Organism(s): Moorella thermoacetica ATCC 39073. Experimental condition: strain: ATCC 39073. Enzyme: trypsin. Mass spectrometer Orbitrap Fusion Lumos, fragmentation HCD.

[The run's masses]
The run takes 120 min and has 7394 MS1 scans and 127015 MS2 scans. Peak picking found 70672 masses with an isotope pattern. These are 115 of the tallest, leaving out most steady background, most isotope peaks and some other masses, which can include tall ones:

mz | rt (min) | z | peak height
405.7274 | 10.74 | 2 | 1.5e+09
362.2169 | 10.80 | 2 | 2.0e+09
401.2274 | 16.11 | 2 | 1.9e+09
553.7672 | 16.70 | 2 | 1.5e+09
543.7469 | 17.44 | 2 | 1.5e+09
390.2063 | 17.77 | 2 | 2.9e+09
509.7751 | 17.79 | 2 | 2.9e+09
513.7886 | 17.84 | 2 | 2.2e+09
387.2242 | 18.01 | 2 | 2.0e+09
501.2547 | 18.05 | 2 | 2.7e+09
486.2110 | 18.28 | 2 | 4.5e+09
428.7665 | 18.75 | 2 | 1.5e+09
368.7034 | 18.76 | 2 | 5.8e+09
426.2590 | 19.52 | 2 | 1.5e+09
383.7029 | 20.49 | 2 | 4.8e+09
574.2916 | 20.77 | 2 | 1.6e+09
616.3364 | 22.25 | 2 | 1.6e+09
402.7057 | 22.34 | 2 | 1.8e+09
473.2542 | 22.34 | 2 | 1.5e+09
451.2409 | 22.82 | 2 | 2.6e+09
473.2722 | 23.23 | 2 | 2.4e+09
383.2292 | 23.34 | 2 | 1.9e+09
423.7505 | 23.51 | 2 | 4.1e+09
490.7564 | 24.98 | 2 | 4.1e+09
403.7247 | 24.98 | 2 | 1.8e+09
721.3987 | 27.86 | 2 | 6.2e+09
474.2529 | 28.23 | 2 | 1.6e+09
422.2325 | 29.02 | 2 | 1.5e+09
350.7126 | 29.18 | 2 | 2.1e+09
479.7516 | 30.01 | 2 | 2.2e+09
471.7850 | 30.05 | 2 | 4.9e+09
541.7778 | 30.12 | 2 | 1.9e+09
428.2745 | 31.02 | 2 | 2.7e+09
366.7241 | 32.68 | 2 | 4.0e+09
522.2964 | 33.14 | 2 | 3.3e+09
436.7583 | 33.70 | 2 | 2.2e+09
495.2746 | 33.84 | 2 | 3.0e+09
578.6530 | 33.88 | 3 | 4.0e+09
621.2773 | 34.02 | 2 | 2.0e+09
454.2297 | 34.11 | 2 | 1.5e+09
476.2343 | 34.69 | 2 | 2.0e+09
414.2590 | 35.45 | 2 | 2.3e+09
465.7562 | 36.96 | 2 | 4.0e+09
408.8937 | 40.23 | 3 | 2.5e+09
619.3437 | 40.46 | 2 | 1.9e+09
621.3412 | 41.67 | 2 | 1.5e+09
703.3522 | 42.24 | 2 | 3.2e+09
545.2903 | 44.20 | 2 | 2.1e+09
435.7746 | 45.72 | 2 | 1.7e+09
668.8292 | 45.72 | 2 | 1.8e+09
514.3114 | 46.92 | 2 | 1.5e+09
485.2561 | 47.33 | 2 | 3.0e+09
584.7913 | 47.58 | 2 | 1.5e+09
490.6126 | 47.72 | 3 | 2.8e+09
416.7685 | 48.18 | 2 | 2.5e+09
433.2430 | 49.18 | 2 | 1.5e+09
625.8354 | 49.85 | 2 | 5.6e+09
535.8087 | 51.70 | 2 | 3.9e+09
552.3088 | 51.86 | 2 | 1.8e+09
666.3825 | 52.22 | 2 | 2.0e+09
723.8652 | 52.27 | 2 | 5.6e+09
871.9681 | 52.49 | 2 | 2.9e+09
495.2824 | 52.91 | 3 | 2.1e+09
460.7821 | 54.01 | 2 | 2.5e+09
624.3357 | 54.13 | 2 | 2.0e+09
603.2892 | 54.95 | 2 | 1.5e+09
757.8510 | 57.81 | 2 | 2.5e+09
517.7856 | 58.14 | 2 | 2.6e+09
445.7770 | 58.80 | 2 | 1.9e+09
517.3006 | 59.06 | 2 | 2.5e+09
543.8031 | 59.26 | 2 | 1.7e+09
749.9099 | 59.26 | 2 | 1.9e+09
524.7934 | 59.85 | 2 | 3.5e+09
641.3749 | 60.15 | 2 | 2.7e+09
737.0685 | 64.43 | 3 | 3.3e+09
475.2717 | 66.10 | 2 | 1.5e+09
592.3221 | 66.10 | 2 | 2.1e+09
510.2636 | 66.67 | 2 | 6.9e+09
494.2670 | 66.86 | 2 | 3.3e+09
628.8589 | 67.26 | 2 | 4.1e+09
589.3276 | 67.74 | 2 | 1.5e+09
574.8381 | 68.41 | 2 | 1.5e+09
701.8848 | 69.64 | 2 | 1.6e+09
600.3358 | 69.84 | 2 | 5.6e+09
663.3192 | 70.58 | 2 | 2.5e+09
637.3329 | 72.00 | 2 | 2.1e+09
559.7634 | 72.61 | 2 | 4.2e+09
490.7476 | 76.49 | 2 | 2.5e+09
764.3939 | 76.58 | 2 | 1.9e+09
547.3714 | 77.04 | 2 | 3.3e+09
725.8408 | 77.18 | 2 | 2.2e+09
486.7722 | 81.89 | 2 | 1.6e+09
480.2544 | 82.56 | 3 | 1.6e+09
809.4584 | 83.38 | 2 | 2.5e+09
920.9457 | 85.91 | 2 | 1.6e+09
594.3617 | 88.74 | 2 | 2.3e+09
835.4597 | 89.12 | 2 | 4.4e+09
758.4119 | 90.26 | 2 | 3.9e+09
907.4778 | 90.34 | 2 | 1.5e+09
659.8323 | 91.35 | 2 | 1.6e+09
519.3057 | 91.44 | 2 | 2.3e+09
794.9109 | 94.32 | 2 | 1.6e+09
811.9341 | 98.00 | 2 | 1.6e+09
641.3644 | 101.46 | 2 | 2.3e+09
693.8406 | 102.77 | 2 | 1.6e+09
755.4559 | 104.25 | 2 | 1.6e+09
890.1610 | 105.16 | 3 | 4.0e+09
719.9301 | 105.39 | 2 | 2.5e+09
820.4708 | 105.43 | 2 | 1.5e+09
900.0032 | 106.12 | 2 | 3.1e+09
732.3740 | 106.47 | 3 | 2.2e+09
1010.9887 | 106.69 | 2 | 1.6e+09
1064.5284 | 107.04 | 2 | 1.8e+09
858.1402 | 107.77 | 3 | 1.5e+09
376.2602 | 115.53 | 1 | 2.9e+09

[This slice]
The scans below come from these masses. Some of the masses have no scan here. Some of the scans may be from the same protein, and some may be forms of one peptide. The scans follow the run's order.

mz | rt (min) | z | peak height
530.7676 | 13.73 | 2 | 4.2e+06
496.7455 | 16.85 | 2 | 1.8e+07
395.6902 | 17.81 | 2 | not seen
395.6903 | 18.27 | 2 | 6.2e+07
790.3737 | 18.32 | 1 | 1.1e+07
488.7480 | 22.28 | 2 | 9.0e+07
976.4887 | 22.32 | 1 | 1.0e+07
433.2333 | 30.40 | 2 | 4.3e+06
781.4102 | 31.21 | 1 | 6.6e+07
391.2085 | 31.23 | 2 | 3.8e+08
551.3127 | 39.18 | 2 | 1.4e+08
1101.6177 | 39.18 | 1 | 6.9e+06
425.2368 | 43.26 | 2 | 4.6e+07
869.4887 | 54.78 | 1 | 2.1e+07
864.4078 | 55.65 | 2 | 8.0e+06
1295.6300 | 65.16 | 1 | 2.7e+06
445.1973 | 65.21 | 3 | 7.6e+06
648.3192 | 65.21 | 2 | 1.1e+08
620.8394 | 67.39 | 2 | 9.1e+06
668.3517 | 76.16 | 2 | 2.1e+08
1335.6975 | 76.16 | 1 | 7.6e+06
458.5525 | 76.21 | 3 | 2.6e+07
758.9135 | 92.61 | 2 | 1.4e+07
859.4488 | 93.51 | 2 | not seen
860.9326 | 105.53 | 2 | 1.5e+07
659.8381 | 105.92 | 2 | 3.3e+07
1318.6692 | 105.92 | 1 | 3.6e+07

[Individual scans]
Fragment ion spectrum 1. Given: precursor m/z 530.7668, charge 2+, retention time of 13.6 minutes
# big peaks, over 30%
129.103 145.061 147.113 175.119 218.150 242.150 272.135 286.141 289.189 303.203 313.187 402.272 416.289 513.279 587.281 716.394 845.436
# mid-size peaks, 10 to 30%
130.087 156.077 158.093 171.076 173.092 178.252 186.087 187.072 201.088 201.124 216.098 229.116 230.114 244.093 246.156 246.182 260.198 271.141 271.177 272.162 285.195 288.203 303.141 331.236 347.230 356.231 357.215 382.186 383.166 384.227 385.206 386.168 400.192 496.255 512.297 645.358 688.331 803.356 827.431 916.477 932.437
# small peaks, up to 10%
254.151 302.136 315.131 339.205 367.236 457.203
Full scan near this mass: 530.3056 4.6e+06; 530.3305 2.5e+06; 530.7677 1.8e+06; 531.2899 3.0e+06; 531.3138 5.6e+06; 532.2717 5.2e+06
Identified fragments:
147.11 → y1
716.39 → y7
129.10 → y1-H2O
845.44 → y8
145.06 → b2
402.27 → y4
645.36 → y6
216.10 → b3
130.09 → y1-NH3
260.20 → y2
331.24 → y3
385.21 → int. EAAI
827.43 → y8-H2O
916.48 → y9
386.17 → int. AEAN
315.13 → int. EAN
Candidate peptides:
* SGAEANEAAIK: 99%
Protein: Acetylornithine aminotransferase (argD, Q2RG65)

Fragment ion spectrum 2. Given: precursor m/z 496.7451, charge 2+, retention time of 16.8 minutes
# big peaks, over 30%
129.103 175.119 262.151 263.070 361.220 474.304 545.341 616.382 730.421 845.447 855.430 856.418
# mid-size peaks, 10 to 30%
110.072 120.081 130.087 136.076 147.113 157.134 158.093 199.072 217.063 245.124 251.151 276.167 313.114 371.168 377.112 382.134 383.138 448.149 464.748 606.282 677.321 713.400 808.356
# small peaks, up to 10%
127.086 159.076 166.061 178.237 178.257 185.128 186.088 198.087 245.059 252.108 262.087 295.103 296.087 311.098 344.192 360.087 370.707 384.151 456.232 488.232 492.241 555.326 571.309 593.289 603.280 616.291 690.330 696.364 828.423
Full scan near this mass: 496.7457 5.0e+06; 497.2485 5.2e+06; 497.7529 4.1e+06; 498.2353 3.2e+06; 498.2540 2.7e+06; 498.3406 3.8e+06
Identified fragments:
545.34 → y5
616.38 → y6
474.30 → y4
730.42 → y7
361.22 → y3
175.12 → y1
263.07 → b2
845.45 → y8
262.15 → y2
377.11 → b3
199.07 → b2-CH4SO
448.15 → b4
313.11 → b3-CH4SO
157.13 → int. AI-CO
245.12 → y2-NH3
713.40 → y7-NH3
158.09 → y1-NH3
464.75 → parent-CH4SO^2+
384.15 → b4-CH4SO
488.23 → parent-NH3^2+
344.19 → y3-NH3
186.09 → int. NA
828.42 → y8-NH3
185.13 → int. AI
245.06 → b2-H2O
360.09 → b3-NH3
Candidate peptides:
* M(ox)DNAAIVSR: 99%
Protein: Acetylornithine aminotransferase (argD, Q2RG65)

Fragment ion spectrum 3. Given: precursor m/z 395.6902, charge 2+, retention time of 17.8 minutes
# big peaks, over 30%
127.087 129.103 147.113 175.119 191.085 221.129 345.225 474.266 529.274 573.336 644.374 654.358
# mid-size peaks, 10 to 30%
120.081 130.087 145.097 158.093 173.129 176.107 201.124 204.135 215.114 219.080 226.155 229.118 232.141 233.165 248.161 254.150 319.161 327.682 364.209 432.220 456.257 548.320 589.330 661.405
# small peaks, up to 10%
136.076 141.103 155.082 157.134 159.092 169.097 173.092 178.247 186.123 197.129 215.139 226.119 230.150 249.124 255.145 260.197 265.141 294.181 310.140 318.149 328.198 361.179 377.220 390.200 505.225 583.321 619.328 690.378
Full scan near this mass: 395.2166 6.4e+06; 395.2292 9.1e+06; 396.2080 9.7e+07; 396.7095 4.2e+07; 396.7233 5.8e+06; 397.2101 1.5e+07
Identified fragments:
147.11 → y1
129.10 → y1-H2O
130.09 → y1-NH3
204.14 → y2
319.16 → y3
390.20 → y4
505.23 → y5
159.09 → imm W
186.12 → y2-H2O
Candidate peptides:
* VWDADGK: 90%
Protein: Acetylornithine aminotransferase (argD, Q2RG65)
Another precursor seems to contribute: M(ox)AVELGR [z=2] - y1 175.12, b2 219.08, y2 232.14, b3 318.15, y3 345.23, y4 474.27, y5 573.34, y6 644.37

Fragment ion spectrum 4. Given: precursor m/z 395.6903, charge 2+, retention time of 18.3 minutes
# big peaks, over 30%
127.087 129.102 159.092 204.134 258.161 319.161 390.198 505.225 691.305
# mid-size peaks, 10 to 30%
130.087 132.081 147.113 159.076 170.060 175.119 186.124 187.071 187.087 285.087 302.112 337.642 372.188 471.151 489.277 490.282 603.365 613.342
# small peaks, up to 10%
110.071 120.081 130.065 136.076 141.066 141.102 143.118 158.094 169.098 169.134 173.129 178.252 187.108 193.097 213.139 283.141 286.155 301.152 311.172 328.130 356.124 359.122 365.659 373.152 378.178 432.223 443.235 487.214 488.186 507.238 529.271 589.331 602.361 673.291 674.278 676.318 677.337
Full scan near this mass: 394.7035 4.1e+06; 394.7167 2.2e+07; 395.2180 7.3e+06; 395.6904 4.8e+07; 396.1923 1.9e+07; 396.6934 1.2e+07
Same precursor as scan 3 and at about the same time. The peaks in common include that scan's y1, y2, y3, y4 and y5.
Identified fragments:
204.13 → y2
505.23 → y5
691.31 → y6
390.20 → y4
319.16 → y3
258.16 → a2
129.10 → y1-H2O
159.09 → imm W
187.09 → y4-NH3^2+
147.11 → y1
159.08 → int. DA-CO
186.12 → y2-H2O
130.09 → y1-NH3
302.11 → int. WD
372.19 → y4-H2O
187.07 → int. DA
337.64 → y6-NH3^2+
487.21 → y5-H2O
286.16 → b2
301.15 → y3-H2O
674.28 → y6-NH3
673.29 → y6-H2O
187.11 → y2-NH3
373.15 → int. WDA
359.12 → int. DADG
Candidate peptides:
* VWDADGK: 99%
Protein: Acetylornithine aminotransferase (argD, Q2RG65)

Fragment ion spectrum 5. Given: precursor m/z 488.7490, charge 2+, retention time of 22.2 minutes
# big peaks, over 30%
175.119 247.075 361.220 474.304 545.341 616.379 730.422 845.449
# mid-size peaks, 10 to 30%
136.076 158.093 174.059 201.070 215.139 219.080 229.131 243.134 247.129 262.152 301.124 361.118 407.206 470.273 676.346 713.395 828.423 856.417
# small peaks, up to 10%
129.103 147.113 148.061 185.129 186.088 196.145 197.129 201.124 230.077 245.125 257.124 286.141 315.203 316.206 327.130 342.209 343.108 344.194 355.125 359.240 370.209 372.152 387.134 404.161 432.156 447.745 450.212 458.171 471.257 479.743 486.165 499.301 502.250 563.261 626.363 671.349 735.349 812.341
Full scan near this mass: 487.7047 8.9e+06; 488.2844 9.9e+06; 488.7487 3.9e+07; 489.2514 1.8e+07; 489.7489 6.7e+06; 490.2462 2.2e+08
Compared with scan 2, this peptide measures about 15.99 Da lighter. Recurring here: scan 2's y1, y2, y3, y4, y5, y6, y7 and y8. Moved by the same mass: that scan's b2 to 247.08, b3 to 361.12, b4 to 432.16.
Identified fragments:
545.34 → y5
730.42 → y7
845.45 → y8
474.30 → y4
616.38 → y6
175.12 → y1
361.22 → y3
247.08 → b2
361.12 → b3
828.42 → y8-NH3
219.08 → a2
158.09 → y1-NH3
262.15 → y2
713.40 → y7-NH3
245.13 → y2-NH3
230.08 → int. DN
432.16 → b4
372.15 → int. DNAA
186.09 → int. NA
344.19 → y3-NH3
257.12 → int. NAA
479.74 → parent-H2O^2+
404.16 → a4
370.21 → int. NAAI
185.13 → int. AI
343.11 → b3-H2O
486.17 → b5-NH3
Candidate peptides:
* MDNAAIVSR: 99%
Protein: Acetylornithine aminotransferase (argD, Q2RG65)

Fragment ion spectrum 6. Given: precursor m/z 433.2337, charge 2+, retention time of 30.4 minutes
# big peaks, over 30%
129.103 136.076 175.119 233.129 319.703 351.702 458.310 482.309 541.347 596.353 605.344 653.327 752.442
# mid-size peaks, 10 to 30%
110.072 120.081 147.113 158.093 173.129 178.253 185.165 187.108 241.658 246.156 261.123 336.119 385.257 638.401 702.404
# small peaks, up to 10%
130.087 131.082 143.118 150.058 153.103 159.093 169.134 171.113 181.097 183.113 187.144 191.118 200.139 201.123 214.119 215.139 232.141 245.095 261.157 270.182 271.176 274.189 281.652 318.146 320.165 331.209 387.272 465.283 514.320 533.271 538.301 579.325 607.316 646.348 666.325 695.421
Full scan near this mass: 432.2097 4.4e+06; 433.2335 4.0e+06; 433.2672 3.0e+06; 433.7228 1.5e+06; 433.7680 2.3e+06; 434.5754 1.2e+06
Identified fragments:
351.70 → y6^2+
136.08 → imm Y
175.12 → y1
319.70 → y6-CH4SO^2+
233.13 → a2
541.35 → y5-CH4SO
458.31 → y4
605.34 → y5
638.40 → y6-CH4SO
158.09 → y1-NH3
702.40 → y6
261.12 → b2
387.27 → y3
274.19 → y2
Candidate peptides:
* YPM(ox)ALVR: 99%
Protein: Acetylornithine aminotransferase (argD, Q2RG65)
Another precursor seems to contribute: LGVNPPIR [z=2] - b2 171.11, b3 270.18, y3 385.26, y4 482.31, y5 596.35, y6 695.42, y7 752.44

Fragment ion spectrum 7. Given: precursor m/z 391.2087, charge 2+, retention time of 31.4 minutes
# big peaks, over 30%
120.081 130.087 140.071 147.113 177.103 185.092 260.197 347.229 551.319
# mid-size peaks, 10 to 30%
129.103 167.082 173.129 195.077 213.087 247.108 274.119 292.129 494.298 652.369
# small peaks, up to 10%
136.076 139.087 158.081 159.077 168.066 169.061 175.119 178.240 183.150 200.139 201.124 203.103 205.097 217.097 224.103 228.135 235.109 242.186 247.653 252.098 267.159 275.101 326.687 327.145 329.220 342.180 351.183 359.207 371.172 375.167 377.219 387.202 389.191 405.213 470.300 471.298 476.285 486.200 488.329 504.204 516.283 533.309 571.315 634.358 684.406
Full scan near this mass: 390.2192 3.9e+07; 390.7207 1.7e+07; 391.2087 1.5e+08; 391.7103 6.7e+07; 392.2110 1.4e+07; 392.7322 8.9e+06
Identified fragments:
551.32 → y5
347.23 → y3
147.11 → y1
120.08 → imm F
260.20 → y2
177.10 → int. GF-CO
130.09 → y1-NH3
292.13 → int. GFS
129.10 → y1-H2O
494.30 → y4
274.12 → int. GFS-H2O
173.13 → int. SL-CO
213.09 → b2-H2O
652.37 → y6
205.10 → int. GF
203.10 → a2
533.31 → y5-H2O
242.19 → y2-H2O
201.12 → int. SL
217.10 → int. FS-H2O
247.65 → y4^2+
476.29 → y4-H2O
235.11 → int. FS
326.69 → y6^2+
159.08 → int. TG
329.22 → y3-H2O
267.16 → y5-H2O^2+
504.20 → b5-H2O
405.21 → int. GFSL
634.36 → y6-H2O
Candidate peptides:
* ETGFSLK: 99%
Protein: DsrC-like protein (Moth_1632, Q2RI05)

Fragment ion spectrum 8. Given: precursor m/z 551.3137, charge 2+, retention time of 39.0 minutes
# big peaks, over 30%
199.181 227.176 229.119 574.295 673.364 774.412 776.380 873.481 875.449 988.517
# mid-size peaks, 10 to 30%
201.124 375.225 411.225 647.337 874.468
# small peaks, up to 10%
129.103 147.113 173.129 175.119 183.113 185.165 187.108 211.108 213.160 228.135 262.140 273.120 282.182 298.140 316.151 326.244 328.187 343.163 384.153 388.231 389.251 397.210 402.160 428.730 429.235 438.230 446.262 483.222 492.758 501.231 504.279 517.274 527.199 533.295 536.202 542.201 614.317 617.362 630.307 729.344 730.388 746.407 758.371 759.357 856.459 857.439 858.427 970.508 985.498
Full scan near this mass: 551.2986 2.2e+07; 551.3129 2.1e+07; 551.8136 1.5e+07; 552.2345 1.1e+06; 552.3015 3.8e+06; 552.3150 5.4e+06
Identified fragments:
875.45 → y8
199.18 → a2
776.38 → y7
227.18 → b2
647.34 → y6
375.23 → y3
533.30 → y5
758.37 → y7-H2O
262.14 → y2
185.17 → int. LV-CO
857.44 → y8-H2O
446.26 → y4
429.24 → y4-NH3
129.10 → y1-H2O
147.11 → y1
213.16 → int. LV
858.43 → y8-NH3
759.36 → y7-NH3
326.24 → b3
402.16 → int. ENSA
273.12 → int. NSA
630.31 → y6-NH3
438.23 → y8^2+
343.16 → int. VEN
Candidate peptides:
* LLVENSALDK: 99%
Protein: Acetylornithine aminotransferase (argD, Q2RG65)
Another precursor seems to contribute: IDVTVGENVR [z=2] - y1 175.12, b2 229.12, b3 328.19, y3 388.23, y4 517.27, y5 574.30, y6 673.36, y7 774.41, y8 873.48

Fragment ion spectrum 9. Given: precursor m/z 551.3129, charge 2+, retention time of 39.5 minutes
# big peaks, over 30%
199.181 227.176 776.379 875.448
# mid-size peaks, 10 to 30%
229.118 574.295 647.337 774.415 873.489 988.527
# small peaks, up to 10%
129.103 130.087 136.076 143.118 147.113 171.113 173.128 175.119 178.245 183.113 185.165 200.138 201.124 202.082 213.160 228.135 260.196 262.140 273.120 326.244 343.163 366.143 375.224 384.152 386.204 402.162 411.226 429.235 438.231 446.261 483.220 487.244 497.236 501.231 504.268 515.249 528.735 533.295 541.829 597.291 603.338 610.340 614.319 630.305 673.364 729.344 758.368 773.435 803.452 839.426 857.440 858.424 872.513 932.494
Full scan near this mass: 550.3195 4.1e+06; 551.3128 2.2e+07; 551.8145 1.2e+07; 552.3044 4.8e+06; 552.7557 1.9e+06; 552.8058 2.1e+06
Same precursor as scan 8 and at about the same time. Shared peaks include scan 8's y2, y3, y4, y5, y6, y7, y8 and y8^2+.
Identified fragments:
875.45 → y8
199.18 → a2
776.38 → y7
227.18 → b2
647.34 → y6
988.53 → y9
229.12 → int. VE
758.37 → y7-H2O
375.22 → y3
201.12 → int. VE-CO
533.30 → y5
262.14 → y2
185.17 → int. LV-CO
446.26 → y4
147.11 → y1
129.10 → y1-H2O
402.16 → int. ENSA
630.31 → y6-NH3
326.24 → b3
213.16 → int. LV
857.44 → y8-H2O
343.16 → int. VEN
273.12 → int. NSA
858.42 → y8-NH3
202.08 → int. NS
429.24 → y4-NH3
130.09 → y1-NH3
386.20 → int. NSAL
438.23 → y8^2+
Candidate peptides:
* LLVENSALDK: 99%
Protein: Acetylornithine aminotransferase (argD, Q2RG65)
Another precursor seems to contribute: AVETVVDEIK [z=2] - b2 171.11, y2 260.20, y4 504.27, y5 603.34, y7 803.45, y8 932.49

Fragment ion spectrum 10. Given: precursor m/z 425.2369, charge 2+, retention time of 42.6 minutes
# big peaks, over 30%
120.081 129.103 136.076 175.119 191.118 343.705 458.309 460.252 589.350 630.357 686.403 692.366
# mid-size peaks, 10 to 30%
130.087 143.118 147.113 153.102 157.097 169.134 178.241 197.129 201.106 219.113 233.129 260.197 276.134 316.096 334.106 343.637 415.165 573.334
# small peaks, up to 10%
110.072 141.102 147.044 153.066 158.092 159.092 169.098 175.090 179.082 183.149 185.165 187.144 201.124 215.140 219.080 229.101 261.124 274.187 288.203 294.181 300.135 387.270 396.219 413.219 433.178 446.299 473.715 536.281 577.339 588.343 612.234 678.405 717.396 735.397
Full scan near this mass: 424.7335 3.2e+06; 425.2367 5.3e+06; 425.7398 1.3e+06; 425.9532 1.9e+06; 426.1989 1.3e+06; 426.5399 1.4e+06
Against scan 6, the neutral mass is about 15.99 Da lighter. Recurring here: that scan's b2, y1, y2, y3 and y4. Shifted by that mass, divided by the ion's charge: scan 6's y5 to 589.35, y6 to 686.40, y6^2+ to 343.71.
Identified fragments:
589.35 → y5
136.08 → imm Y
458.31 → y4
343.71 → y6^2+
175.12 → y1
686.40 → y6
233.13 → a2
261.12 → b2
387.27 → y3
158.09 → y1-NH3
300.14 → int. PMA
413.22 → int. PMAL
274.19 → y2
Candidate peptides:
* YPMALVR: 99%
Protein: Acetylornithine aminotransferase (argD, Q2RG65)

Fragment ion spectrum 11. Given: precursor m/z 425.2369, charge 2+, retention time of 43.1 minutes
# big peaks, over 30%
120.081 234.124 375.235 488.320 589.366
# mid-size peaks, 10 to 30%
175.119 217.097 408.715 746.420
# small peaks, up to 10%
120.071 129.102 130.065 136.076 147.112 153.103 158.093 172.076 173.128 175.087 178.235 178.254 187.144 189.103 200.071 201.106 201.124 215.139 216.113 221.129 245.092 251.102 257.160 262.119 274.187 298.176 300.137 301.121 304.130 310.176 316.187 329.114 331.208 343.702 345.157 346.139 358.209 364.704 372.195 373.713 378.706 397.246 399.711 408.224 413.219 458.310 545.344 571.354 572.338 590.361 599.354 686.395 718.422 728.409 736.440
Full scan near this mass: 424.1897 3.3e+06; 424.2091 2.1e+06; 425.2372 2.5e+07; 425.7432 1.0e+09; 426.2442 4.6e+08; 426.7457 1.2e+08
The same precursor as scan 10. The peaks in common include that scan's y1, y2, y4, y6 and y6^2+.
Identified fragments:
175.12 → y1
458.31 → y4
686.40 → y6
136.08 → imm Y
343.70 → y6^2+
257.16 → y2-NH3
274.19 → y2
158.09 → y1-NH3
Candidate peptides:
* YPMALVR: 90%
Protein: Acetylornithine aminotransferase (argD, Q2RG65)

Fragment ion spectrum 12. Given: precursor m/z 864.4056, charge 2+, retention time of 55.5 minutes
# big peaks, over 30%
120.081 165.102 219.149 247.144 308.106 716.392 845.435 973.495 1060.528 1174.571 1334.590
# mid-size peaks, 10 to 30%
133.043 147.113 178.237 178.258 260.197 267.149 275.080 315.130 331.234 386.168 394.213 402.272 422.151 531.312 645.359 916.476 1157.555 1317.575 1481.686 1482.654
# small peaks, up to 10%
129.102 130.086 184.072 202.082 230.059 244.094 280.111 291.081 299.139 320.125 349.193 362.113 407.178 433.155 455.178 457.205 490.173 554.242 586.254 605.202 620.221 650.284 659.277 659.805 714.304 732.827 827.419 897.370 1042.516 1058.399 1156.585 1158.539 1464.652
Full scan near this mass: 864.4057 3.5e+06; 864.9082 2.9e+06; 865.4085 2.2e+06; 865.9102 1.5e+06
Against scan 1, this peptide measures about 667.28 Da heavier. Recurring here: that scan's y1, y2, y3, y4, y6, y7, y8 and y9.
Identified fragments:
247.14 → b2
219.15 → a2
120.08 → imm F
973.50 → y10
1060.53 → y11
1174.57 → y12
716.39 → y7
1334.59 → y13
845.44 → y8
308.11 → int. FC(cam)
260.20 → y2
402.27 → y4
147.11 → y1
916.48 → y9
645.36 → y6
331.23 → y3
275.08 → int. C(cam)N
1157.56 → y12-NH3
1481.69 → y14
394.21 → b3
386.17 → int. AEAN
531.31 → y5
315.13 → int. EAN
1317.58 → y13-NH3
133.04 → imm C(cam)
422.15 → int. FC(cam)N
455.18 → int. FFC(cam)
130.09 → y1-NH3
1464.65 → y14-NH3
280.11 → int. FC(cam)-CO
129.10 → y1-H2O
362.11 → int. C(cam)NS
1042.52 → y11-H2O
650.28 → b5-H2O
554.24 → b4
732.83 → y14-NH3^2+
202.08 → int. NS
244.09 → int. NE
827.42 → y8-H2O
184.07 → int. NS-H2O
Candidate peptides:
* VFFC(cam)NSGAEANEAAIK: 99%
Protein: Acetylornithine aminotransferase (argD, Q2RG65)

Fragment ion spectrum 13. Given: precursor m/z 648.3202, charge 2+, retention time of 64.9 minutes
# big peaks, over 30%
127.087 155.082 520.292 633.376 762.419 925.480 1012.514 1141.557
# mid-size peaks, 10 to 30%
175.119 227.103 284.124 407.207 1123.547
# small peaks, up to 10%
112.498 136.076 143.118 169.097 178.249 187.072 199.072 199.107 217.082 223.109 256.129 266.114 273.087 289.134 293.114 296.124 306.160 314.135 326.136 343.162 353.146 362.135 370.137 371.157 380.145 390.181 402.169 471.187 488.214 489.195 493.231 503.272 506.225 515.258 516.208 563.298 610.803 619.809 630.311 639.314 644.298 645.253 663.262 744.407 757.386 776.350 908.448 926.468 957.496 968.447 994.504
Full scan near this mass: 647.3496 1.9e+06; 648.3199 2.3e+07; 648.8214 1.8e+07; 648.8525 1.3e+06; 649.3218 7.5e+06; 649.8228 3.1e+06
Identified fragments:
1012.51 → y8
762.42 → y6
925.48 → y7
1141.56 → y9
633.38 → y5
127.09 → a2
155.08 → b2
520.29 → y4
407.21 → y3
284.12 → b3
1123.55 → y9-H2O
227.10 → int. PE
175.12 → y1
256.13 → a3
619.81 → y10^2+
371.16 → b4
353.15 → b4-H2O
994.50 → y8-H2O
314.14 → int. PES
306.16 → y2
136.08 → imm Y
610.80 → y10-H2O^2+
639.31 → parent-H2O^2+
744.41 → y6-H2O
296.12 → int. PES-H2O
266.11 → b3-H2O
390.18 → y3-NH3
217.08 → int. ES
199.11 → int. PE-CO
516.21 → b5-H2O
343.16 → a4
645.25 → b6-H2O
380.15 → int. ESY
663.26 → b6
293.11 → int. YE
289.13 → y2-NH3
362.14 → int. ESY-H2O
199.07 → int. ES-H2O
493.23 → int. SYEI
908.45 → y7-NH3
776.35 → b7
Candidate peptides:
* GPESYEIITMR: 99%
Protein: Acetylornithine aminotransferase (argD, Q2RG65)

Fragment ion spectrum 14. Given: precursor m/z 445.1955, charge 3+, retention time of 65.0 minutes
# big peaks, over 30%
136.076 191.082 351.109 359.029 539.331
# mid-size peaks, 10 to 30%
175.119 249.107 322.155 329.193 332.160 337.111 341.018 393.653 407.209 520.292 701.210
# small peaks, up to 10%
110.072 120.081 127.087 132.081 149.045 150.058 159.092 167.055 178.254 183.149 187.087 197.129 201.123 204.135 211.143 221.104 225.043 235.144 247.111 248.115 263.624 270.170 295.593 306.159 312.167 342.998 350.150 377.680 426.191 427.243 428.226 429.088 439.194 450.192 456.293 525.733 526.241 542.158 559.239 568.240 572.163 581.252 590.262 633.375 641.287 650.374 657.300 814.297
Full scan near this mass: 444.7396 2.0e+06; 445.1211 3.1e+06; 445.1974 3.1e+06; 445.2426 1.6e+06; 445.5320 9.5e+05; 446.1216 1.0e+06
Relative to scan 13, the neutral mass is about 37.94 Da heavier. Recurring here: that scan's y1, y2, y3, y4 and y5. Shifted by that mass: that scan's b6 to 701.21, b7 to 814.30.
Identified fragments:
136.08 → imm Y
407.21 → y3
520.29 → y4
175.12 → y1
701.21 → b6
572.16 → b5
814.30 → b7
426.19 → y10^3+
439.19 → parent-H2O^3+
127.09 → a2
306.16 → y2
633.38 → y5
590.26 → y9^2+
581.25 → y9-H2O^2+
Candidate peptides:
* GPESYEIITMR + a calcium ion in place of two protons (+37.947 Da) (site open): 90%
Protein: Acetylornithine aminotransferase (argD, Q2RG65)

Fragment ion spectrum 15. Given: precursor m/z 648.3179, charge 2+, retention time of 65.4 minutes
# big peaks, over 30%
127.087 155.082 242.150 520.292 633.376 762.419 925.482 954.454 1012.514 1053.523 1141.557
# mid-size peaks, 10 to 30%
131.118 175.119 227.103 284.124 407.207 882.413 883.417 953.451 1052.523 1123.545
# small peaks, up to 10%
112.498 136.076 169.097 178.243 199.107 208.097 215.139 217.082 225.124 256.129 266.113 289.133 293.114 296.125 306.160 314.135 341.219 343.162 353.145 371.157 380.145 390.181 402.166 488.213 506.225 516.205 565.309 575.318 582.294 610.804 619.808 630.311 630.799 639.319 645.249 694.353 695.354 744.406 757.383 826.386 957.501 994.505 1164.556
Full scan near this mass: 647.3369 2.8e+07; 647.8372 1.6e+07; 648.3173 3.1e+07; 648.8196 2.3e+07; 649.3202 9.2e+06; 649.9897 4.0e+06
The same precursor as scan 13. Recurring here: scan 13's y3, y4, y5, y6, y7, y8, y9 and y10^2+.
Identified fragments:
1012.51 → y8
762.42 → y6
925.48 → y7
1141.56 → y9
633.38 → y5
127.09 → a2
155.08 → b2
520.29 → y4
407.21 → y3
284.12 → b3
175.12 → y1
1123.55 → y9-H2O
227.10 → int. PE
256.13 → a3
994.51 → y8-H2O
371.16 → b4
619.81 → y10^2+
314.14 → int. PES
353.15 → b4-H2O
136.08 → imm Y
266.11 → b3-H2O
639.32 → parent-H2O^2+
744.41 → y6-H2O
217.08 → int. ES
306.16 → y2
199.11 → int. PE-CO
610.80 → y10-H2O^2+
390.18 → y3-NH3
296.13 → int. PES-H2O
215.14 → int. IT
380.15 → int. ESY
343.16 → a4
645.25 → b6-H2O
516.21 → b5-H2O
293.11 → int. YE
289.13 → y2-NH3
Candidate peptides:
* GPESYEIITMR: 99%
Protein: Acetylornithine aminotransferase (argD, Q2RG65)
Another precursor seems to contribute: LQVAGMENLYR [z=2] - b2 242.15, b3 341.22, y4 565.31, y5 694.35, y7 882.41, y8 953.45, y9 1052.52

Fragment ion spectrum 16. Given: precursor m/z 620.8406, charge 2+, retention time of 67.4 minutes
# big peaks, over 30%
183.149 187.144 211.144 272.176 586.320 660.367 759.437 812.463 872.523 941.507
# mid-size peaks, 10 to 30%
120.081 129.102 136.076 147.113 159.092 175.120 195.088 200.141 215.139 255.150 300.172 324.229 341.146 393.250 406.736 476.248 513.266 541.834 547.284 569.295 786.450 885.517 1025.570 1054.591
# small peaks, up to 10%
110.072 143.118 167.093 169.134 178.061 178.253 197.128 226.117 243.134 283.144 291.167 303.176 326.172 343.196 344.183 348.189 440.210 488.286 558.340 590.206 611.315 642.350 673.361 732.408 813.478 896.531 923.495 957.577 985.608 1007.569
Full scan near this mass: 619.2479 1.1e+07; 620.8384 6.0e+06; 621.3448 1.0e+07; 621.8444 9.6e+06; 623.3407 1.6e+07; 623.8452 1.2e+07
Identified fragments:
812.46 → y7
272.18 → a2
941.51 → y8
175.12 → y1
300.17 → b2
159.09 → imm W
1054.59 → y9
406.74 → y7^2+
923.50 → y8-H2O
488.29 → y4
Candidate peptides:
* WIEPQVELAR: 99%
Protein: Acetylornithine aminotransferase (argD, Q2RG65)

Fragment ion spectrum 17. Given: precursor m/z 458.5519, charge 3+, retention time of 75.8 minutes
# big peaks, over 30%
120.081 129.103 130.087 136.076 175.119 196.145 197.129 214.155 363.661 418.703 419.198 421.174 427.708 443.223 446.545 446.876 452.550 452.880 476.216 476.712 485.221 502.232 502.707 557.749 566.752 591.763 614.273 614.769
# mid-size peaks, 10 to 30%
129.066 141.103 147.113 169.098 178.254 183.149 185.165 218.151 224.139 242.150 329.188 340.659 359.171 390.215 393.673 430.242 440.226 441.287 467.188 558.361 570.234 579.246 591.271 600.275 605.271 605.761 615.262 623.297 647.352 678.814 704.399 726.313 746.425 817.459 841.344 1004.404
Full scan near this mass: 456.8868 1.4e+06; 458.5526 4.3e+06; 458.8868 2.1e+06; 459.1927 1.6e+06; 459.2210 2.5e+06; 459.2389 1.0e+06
Identified fragments:
452.88 → parent-NH3^3+
136.08 → imm Y
452.55 → parent-H2O^3+
566.75 → y10^2+
485.22 → y9^2+
557.75 → y10-H2O^2+
129.10 → y1-H2O
476.22 → y9-H2O^2+
130.09 → y1-NH3
476.71 → y9-NH3^2+
120.08 → imm F
214.16 → a2
147.11 → y1
623.30 → y11^2+
218.15 → y2
242.15 → b2
224.14 → b2-H2O
Candidate peptides:
* QIYDLFPSGPAK with a calcium ion in place of two protons (+37.947 Da); the site is not settled: 35%
Protein: DsrC-like protein (Moth_1632, Q2RI05), if the peptide is right

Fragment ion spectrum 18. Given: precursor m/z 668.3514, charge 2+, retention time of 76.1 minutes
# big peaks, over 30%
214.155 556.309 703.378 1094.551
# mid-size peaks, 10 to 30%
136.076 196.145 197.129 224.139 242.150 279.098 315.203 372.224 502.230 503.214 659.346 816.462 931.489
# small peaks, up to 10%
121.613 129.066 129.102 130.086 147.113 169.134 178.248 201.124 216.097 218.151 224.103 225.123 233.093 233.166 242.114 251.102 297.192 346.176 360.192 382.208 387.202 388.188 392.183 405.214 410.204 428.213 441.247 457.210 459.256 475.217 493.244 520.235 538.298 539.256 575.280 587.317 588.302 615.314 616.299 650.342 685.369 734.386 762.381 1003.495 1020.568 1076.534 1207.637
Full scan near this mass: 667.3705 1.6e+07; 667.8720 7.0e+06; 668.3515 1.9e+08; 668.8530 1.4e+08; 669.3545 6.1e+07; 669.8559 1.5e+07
Identified fragments:
556.31 → y6
1094.55 → y10
214.16 → a2
703.38 → y7
931.49 → y9
659.35 → parent-H2O^2+
136.08 → imm Y
503.21 → b4-NH3
279.10 → int. YD
816.46 → y8
372.22 → y4
224.14 → b2-H2O
315.20 → y3
502.23 → b4-H2O
242.15 → b2
762.38 → b6-H2O
459.26 → y5
392.18 → int. IYD
538.30 → y6-H2O
615.31 → b5-H2O
388.19 → b3-NH3
410.20 → int. PSGPA
685.37 → y7-H2O
1003.50 → b9-H2O
147.11 → y1
387.20 → b3-H2O
616.30 → b5-NH3
129.10 → y1-H2O
225.12 → b2-NH3
1207.64 → y11
251.10 → int. YD-CO
1076.53 → y10-H2O
405.21 → b3
242.11 → int. PSG
201.12 → y2-NH3
130.09 → y1-NH3
297.19 → y3-H2O
224.10 → int. PSG-H2O
441.25 → y5-H2O
218.15 → y2
520.24 → b4
Candidate peptides:
* QIYDLFPSGPAK: 99%
Protein: DsrC-like protein (Moth_1632, Q2RI05)

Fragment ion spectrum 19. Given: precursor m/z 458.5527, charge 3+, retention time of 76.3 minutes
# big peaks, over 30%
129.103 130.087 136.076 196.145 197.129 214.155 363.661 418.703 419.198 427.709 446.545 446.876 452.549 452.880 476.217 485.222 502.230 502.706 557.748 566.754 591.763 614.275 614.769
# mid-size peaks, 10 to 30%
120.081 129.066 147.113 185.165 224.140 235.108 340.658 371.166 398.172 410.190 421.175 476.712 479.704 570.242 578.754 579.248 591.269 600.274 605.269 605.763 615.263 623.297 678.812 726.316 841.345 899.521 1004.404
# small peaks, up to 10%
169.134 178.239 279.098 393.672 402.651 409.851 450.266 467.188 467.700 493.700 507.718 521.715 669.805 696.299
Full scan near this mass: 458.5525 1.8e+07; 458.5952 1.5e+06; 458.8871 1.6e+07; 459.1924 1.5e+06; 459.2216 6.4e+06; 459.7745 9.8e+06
Identified fragments: none
Candidate peptides: unidentified

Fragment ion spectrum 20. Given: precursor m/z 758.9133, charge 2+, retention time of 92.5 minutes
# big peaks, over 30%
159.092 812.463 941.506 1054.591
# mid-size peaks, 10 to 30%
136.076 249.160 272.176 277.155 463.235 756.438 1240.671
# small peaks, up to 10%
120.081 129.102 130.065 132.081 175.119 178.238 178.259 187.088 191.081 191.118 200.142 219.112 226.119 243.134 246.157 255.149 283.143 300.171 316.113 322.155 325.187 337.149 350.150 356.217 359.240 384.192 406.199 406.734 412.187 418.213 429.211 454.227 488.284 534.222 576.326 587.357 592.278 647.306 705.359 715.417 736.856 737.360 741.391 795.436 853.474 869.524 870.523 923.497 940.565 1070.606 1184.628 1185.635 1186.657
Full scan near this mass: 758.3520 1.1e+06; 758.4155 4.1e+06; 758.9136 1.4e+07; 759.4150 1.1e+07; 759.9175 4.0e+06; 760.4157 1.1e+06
Compared with scan 16, the neutral mass is about 276.15 Da heavier. Shared peaks include scan 16's y1, y4, y7, y7^2+, y8 and y9.
Identified fragments:
812.46 → y7
159.09 → imm W
941.51 → y8
1054.59 → y9
272.18 → int. WI-CO
249.16 → a2
1240.67 → y10
463.24 → b3
136.08 → imm Y
277.16 → b2
350.15 → int. YW
175.12 → y1
300.17 → int. WI
923.50 → y8-H2O
429.21 → int. WIE
406.73 → y7^2+
359.24 → y3
488.28 → y4
226.12 → int. PQ
587.36 → y5
243.13 → int. IE
795.44 → y7-NH3
322.16 → int. YW-CO
715.42 → y6
325.19 → int. PQV
592.28 → int. YWIE
454.23 → int. EPQV
246.16 → y2
705.36 → b5
Candidate peptides:
* LYWIEPQVELAR: 99%
Protein: Acetylornithine aminotransferase (argD, Q2RG65)

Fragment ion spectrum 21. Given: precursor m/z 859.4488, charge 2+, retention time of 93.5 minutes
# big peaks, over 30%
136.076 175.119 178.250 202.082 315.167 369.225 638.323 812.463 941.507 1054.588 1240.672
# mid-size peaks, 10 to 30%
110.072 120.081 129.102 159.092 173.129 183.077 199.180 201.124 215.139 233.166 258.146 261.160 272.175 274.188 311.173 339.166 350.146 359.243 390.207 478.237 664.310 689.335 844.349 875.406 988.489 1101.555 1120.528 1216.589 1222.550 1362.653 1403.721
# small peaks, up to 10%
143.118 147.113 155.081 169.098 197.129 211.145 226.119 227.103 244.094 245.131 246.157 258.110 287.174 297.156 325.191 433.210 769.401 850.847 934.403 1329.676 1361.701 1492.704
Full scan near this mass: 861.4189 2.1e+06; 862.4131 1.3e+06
Compared with scan 20, this peptide measures about 201.07 Da heavier. The peaks in common include scan 20's y1, y2, y3, y7, y8, y9 and y10. Shifted by that mass: that scan's b3 to 664.31 (b5 here).
Identified fragments:
812.46 → y7
202.08 → b2
1054.59 → y9
1240.67 → y10
315.17 → b3
941.51 → y8
175.12 → y1
136.08 → imm Y
159.09 → imm W
664.31 → b5
359.24 → y3
297.16 → b3-H2O
226.12 → int. PQ
227.10 → int. EP
246.16 → y2
325.19 → int. PQV
287.17 → a3
Candidate peptides:
* SNLYWIEPQVELAR: 99%
Protein: Acetylornithine aminotransferase (argD, Q2RG65)

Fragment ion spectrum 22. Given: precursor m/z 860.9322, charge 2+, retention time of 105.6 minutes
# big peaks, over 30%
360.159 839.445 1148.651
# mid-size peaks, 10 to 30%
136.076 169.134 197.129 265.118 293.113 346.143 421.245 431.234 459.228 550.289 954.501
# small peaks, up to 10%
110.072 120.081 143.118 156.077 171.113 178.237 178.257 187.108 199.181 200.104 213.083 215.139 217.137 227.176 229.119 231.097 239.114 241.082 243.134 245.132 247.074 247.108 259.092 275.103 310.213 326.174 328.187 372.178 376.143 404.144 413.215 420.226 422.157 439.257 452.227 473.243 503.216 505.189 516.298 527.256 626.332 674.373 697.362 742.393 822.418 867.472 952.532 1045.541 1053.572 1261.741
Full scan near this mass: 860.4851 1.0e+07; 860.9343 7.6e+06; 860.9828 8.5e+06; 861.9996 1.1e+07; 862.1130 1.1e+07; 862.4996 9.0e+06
Identified fragments:
136.08 → imm Y
293.11 → b2
265.12 → a2
954.50 → y10
275.10 → b2-H2O
527.26 → y5
697.36 → y7
110.07 → imm H
120.08 → imm F
503.22 → b4-H2O
413.22 → y4
156.08 → y1
867.47 → y9
1053.57 → y11
626.33 → y6
Candidate peptides:
* EYLDFVSGLAVNSLGH: 99%
Protein: Acetylornithine aminotransferase (argD, Q2RG65)

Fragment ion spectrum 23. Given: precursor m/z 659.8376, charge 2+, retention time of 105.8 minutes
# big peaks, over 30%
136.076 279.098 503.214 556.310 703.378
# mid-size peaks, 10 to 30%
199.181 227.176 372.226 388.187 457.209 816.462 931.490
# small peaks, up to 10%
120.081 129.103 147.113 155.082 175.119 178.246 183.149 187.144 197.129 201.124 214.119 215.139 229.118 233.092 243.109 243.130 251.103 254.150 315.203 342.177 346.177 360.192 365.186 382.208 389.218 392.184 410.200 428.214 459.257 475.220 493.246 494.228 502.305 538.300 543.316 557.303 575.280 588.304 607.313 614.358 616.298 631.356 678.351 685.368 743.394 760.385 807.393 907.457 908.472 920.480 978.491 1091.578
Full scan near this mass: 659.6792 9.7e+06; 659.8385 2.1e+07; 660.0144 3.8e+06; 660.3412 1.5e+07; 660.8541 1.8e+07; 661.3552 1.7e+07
Against scan 18, this peptide measures about 17.03 Da lighter. Shared peaks include scan 18's y1, y3, y4, y5, y6, y7, y8 and y9. Shifted by that mass: that scan's b3 to 388.19, b4 to 503.21.
Identified fragments:
556.31 → y6
703.38 → y7
503.21 → b4
279.10 → int. YD
136.08 → imm Y
931.49 → y9
388.19 → b3
816.46 → y8
372.23 → y4
459.26 → y5
315.20 → y3
392.18 → int. IYD
197.13 → a2
538.30 → y6-H2O
120.08 → imm F
685.37 → y7-H2O
475.22 → a4
616.30 → b5
201.12 → y2-NH3
251.10 → int. YD-CO
147.11 → y1
155.08 → int. GP
588.30 → a5
129.10 → y1-H2O
229.12 → int. DL
360.19 → a3
Candidate peptides:
* (pyro)-QIYDLFPSGPAK: 99%
Protein: DsrC-like protein (Moth_1632, Q2RI05)

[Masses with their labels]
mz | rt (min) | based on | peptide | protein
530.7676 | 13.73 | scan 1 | SGAEANEAAIK | argD
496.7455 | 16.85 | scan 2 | M(ox)DNAAIVSR | argD
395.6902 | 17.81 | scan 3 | VWDADGK | argD
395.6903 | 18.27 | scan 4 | VWDADGK | argD
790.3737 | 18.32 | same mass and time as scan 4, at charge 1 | VWDADGK | argD
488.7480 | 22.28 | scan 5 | MDNAAIVSR | argD
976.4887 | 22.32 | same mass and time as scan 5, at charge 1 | MDNAAIVSR | argD
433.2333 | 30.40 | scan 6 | YPM(ox)ALVR | argD
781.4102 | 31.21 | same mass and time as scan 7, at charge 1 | ETGFSLK | DsrC-like protein (Q2RI05)
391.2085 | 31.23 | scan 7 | ETGFSLK | DsrC-like protein (Q2RI05)
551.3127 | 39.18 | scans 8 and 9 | LLVENSALDK | argD
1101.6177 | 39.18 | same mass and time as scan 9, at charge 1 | LLVENSALDK | argD
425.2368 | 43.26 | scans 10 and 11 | YPMALVR | argD
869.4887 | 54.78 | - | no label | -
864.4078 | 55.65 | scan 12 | VFFC(cam)NSGAEANEAAIK | argD
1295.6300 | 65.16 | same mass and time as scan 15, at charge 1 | GPESYEIITMR | argD
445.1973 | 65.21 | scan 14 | GPESYEIITMR with a calcium ion in place of two protons (+37.947 Da) (unlocalised) | argD
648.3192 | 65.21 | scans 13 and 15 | GPESYEIITMR | argD
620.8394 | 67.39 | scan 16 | WIEPQVELAR | argD
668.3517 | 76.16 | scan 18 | QIYDLFPSGPAK | DsrC-like protein (Q2RI05)
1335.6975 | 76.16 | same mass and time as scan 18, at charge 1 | QIYDLFPSGPAK | DsrC-like protein (Q2RI05)
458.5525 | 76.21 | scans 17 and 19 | QIYDLFPSGPAK + a calcium ion in place of two protons (+37.947 Da) (site open) (only a guess) | DsrC-like protein (Q2RI05), if the peptide is right
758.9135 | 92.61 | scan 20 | LYWIEPQVELAR | argD
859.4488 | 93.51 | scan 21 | SNLYWIEPQVELAR | argD
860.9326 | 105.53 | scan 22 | EYLDFVSGLAVNSLGH | argD
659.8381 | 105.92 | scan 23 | (pyro)-QIYDLFPSGPAK | DsrC-like protein (Q2RI05)
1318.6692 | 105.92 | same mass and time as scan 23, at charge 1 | (pyro)-QIYDLFPSGPAK | DsrC-like protein (Q2RI05)

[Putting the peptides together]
- Scans 1, 2, 3, 4, 5, 6, 8, 9, 10, 11, 12, 13, 14, 15, 16, 20, 21 and 22: 11 peptides of Acetylornithine aminotransferase (argD, Q2RG65). These scans cover residues 1-9, 21-27, 33-55, 75-114 and 125-135 of its 402 residues.
- Scans 7, 18 and 23: 2 peptides of DsrC-like protein (Moth_1632, Q2RI05). These scans cover residues 72-90 of its 105 residues. Scan 17 may belong here too.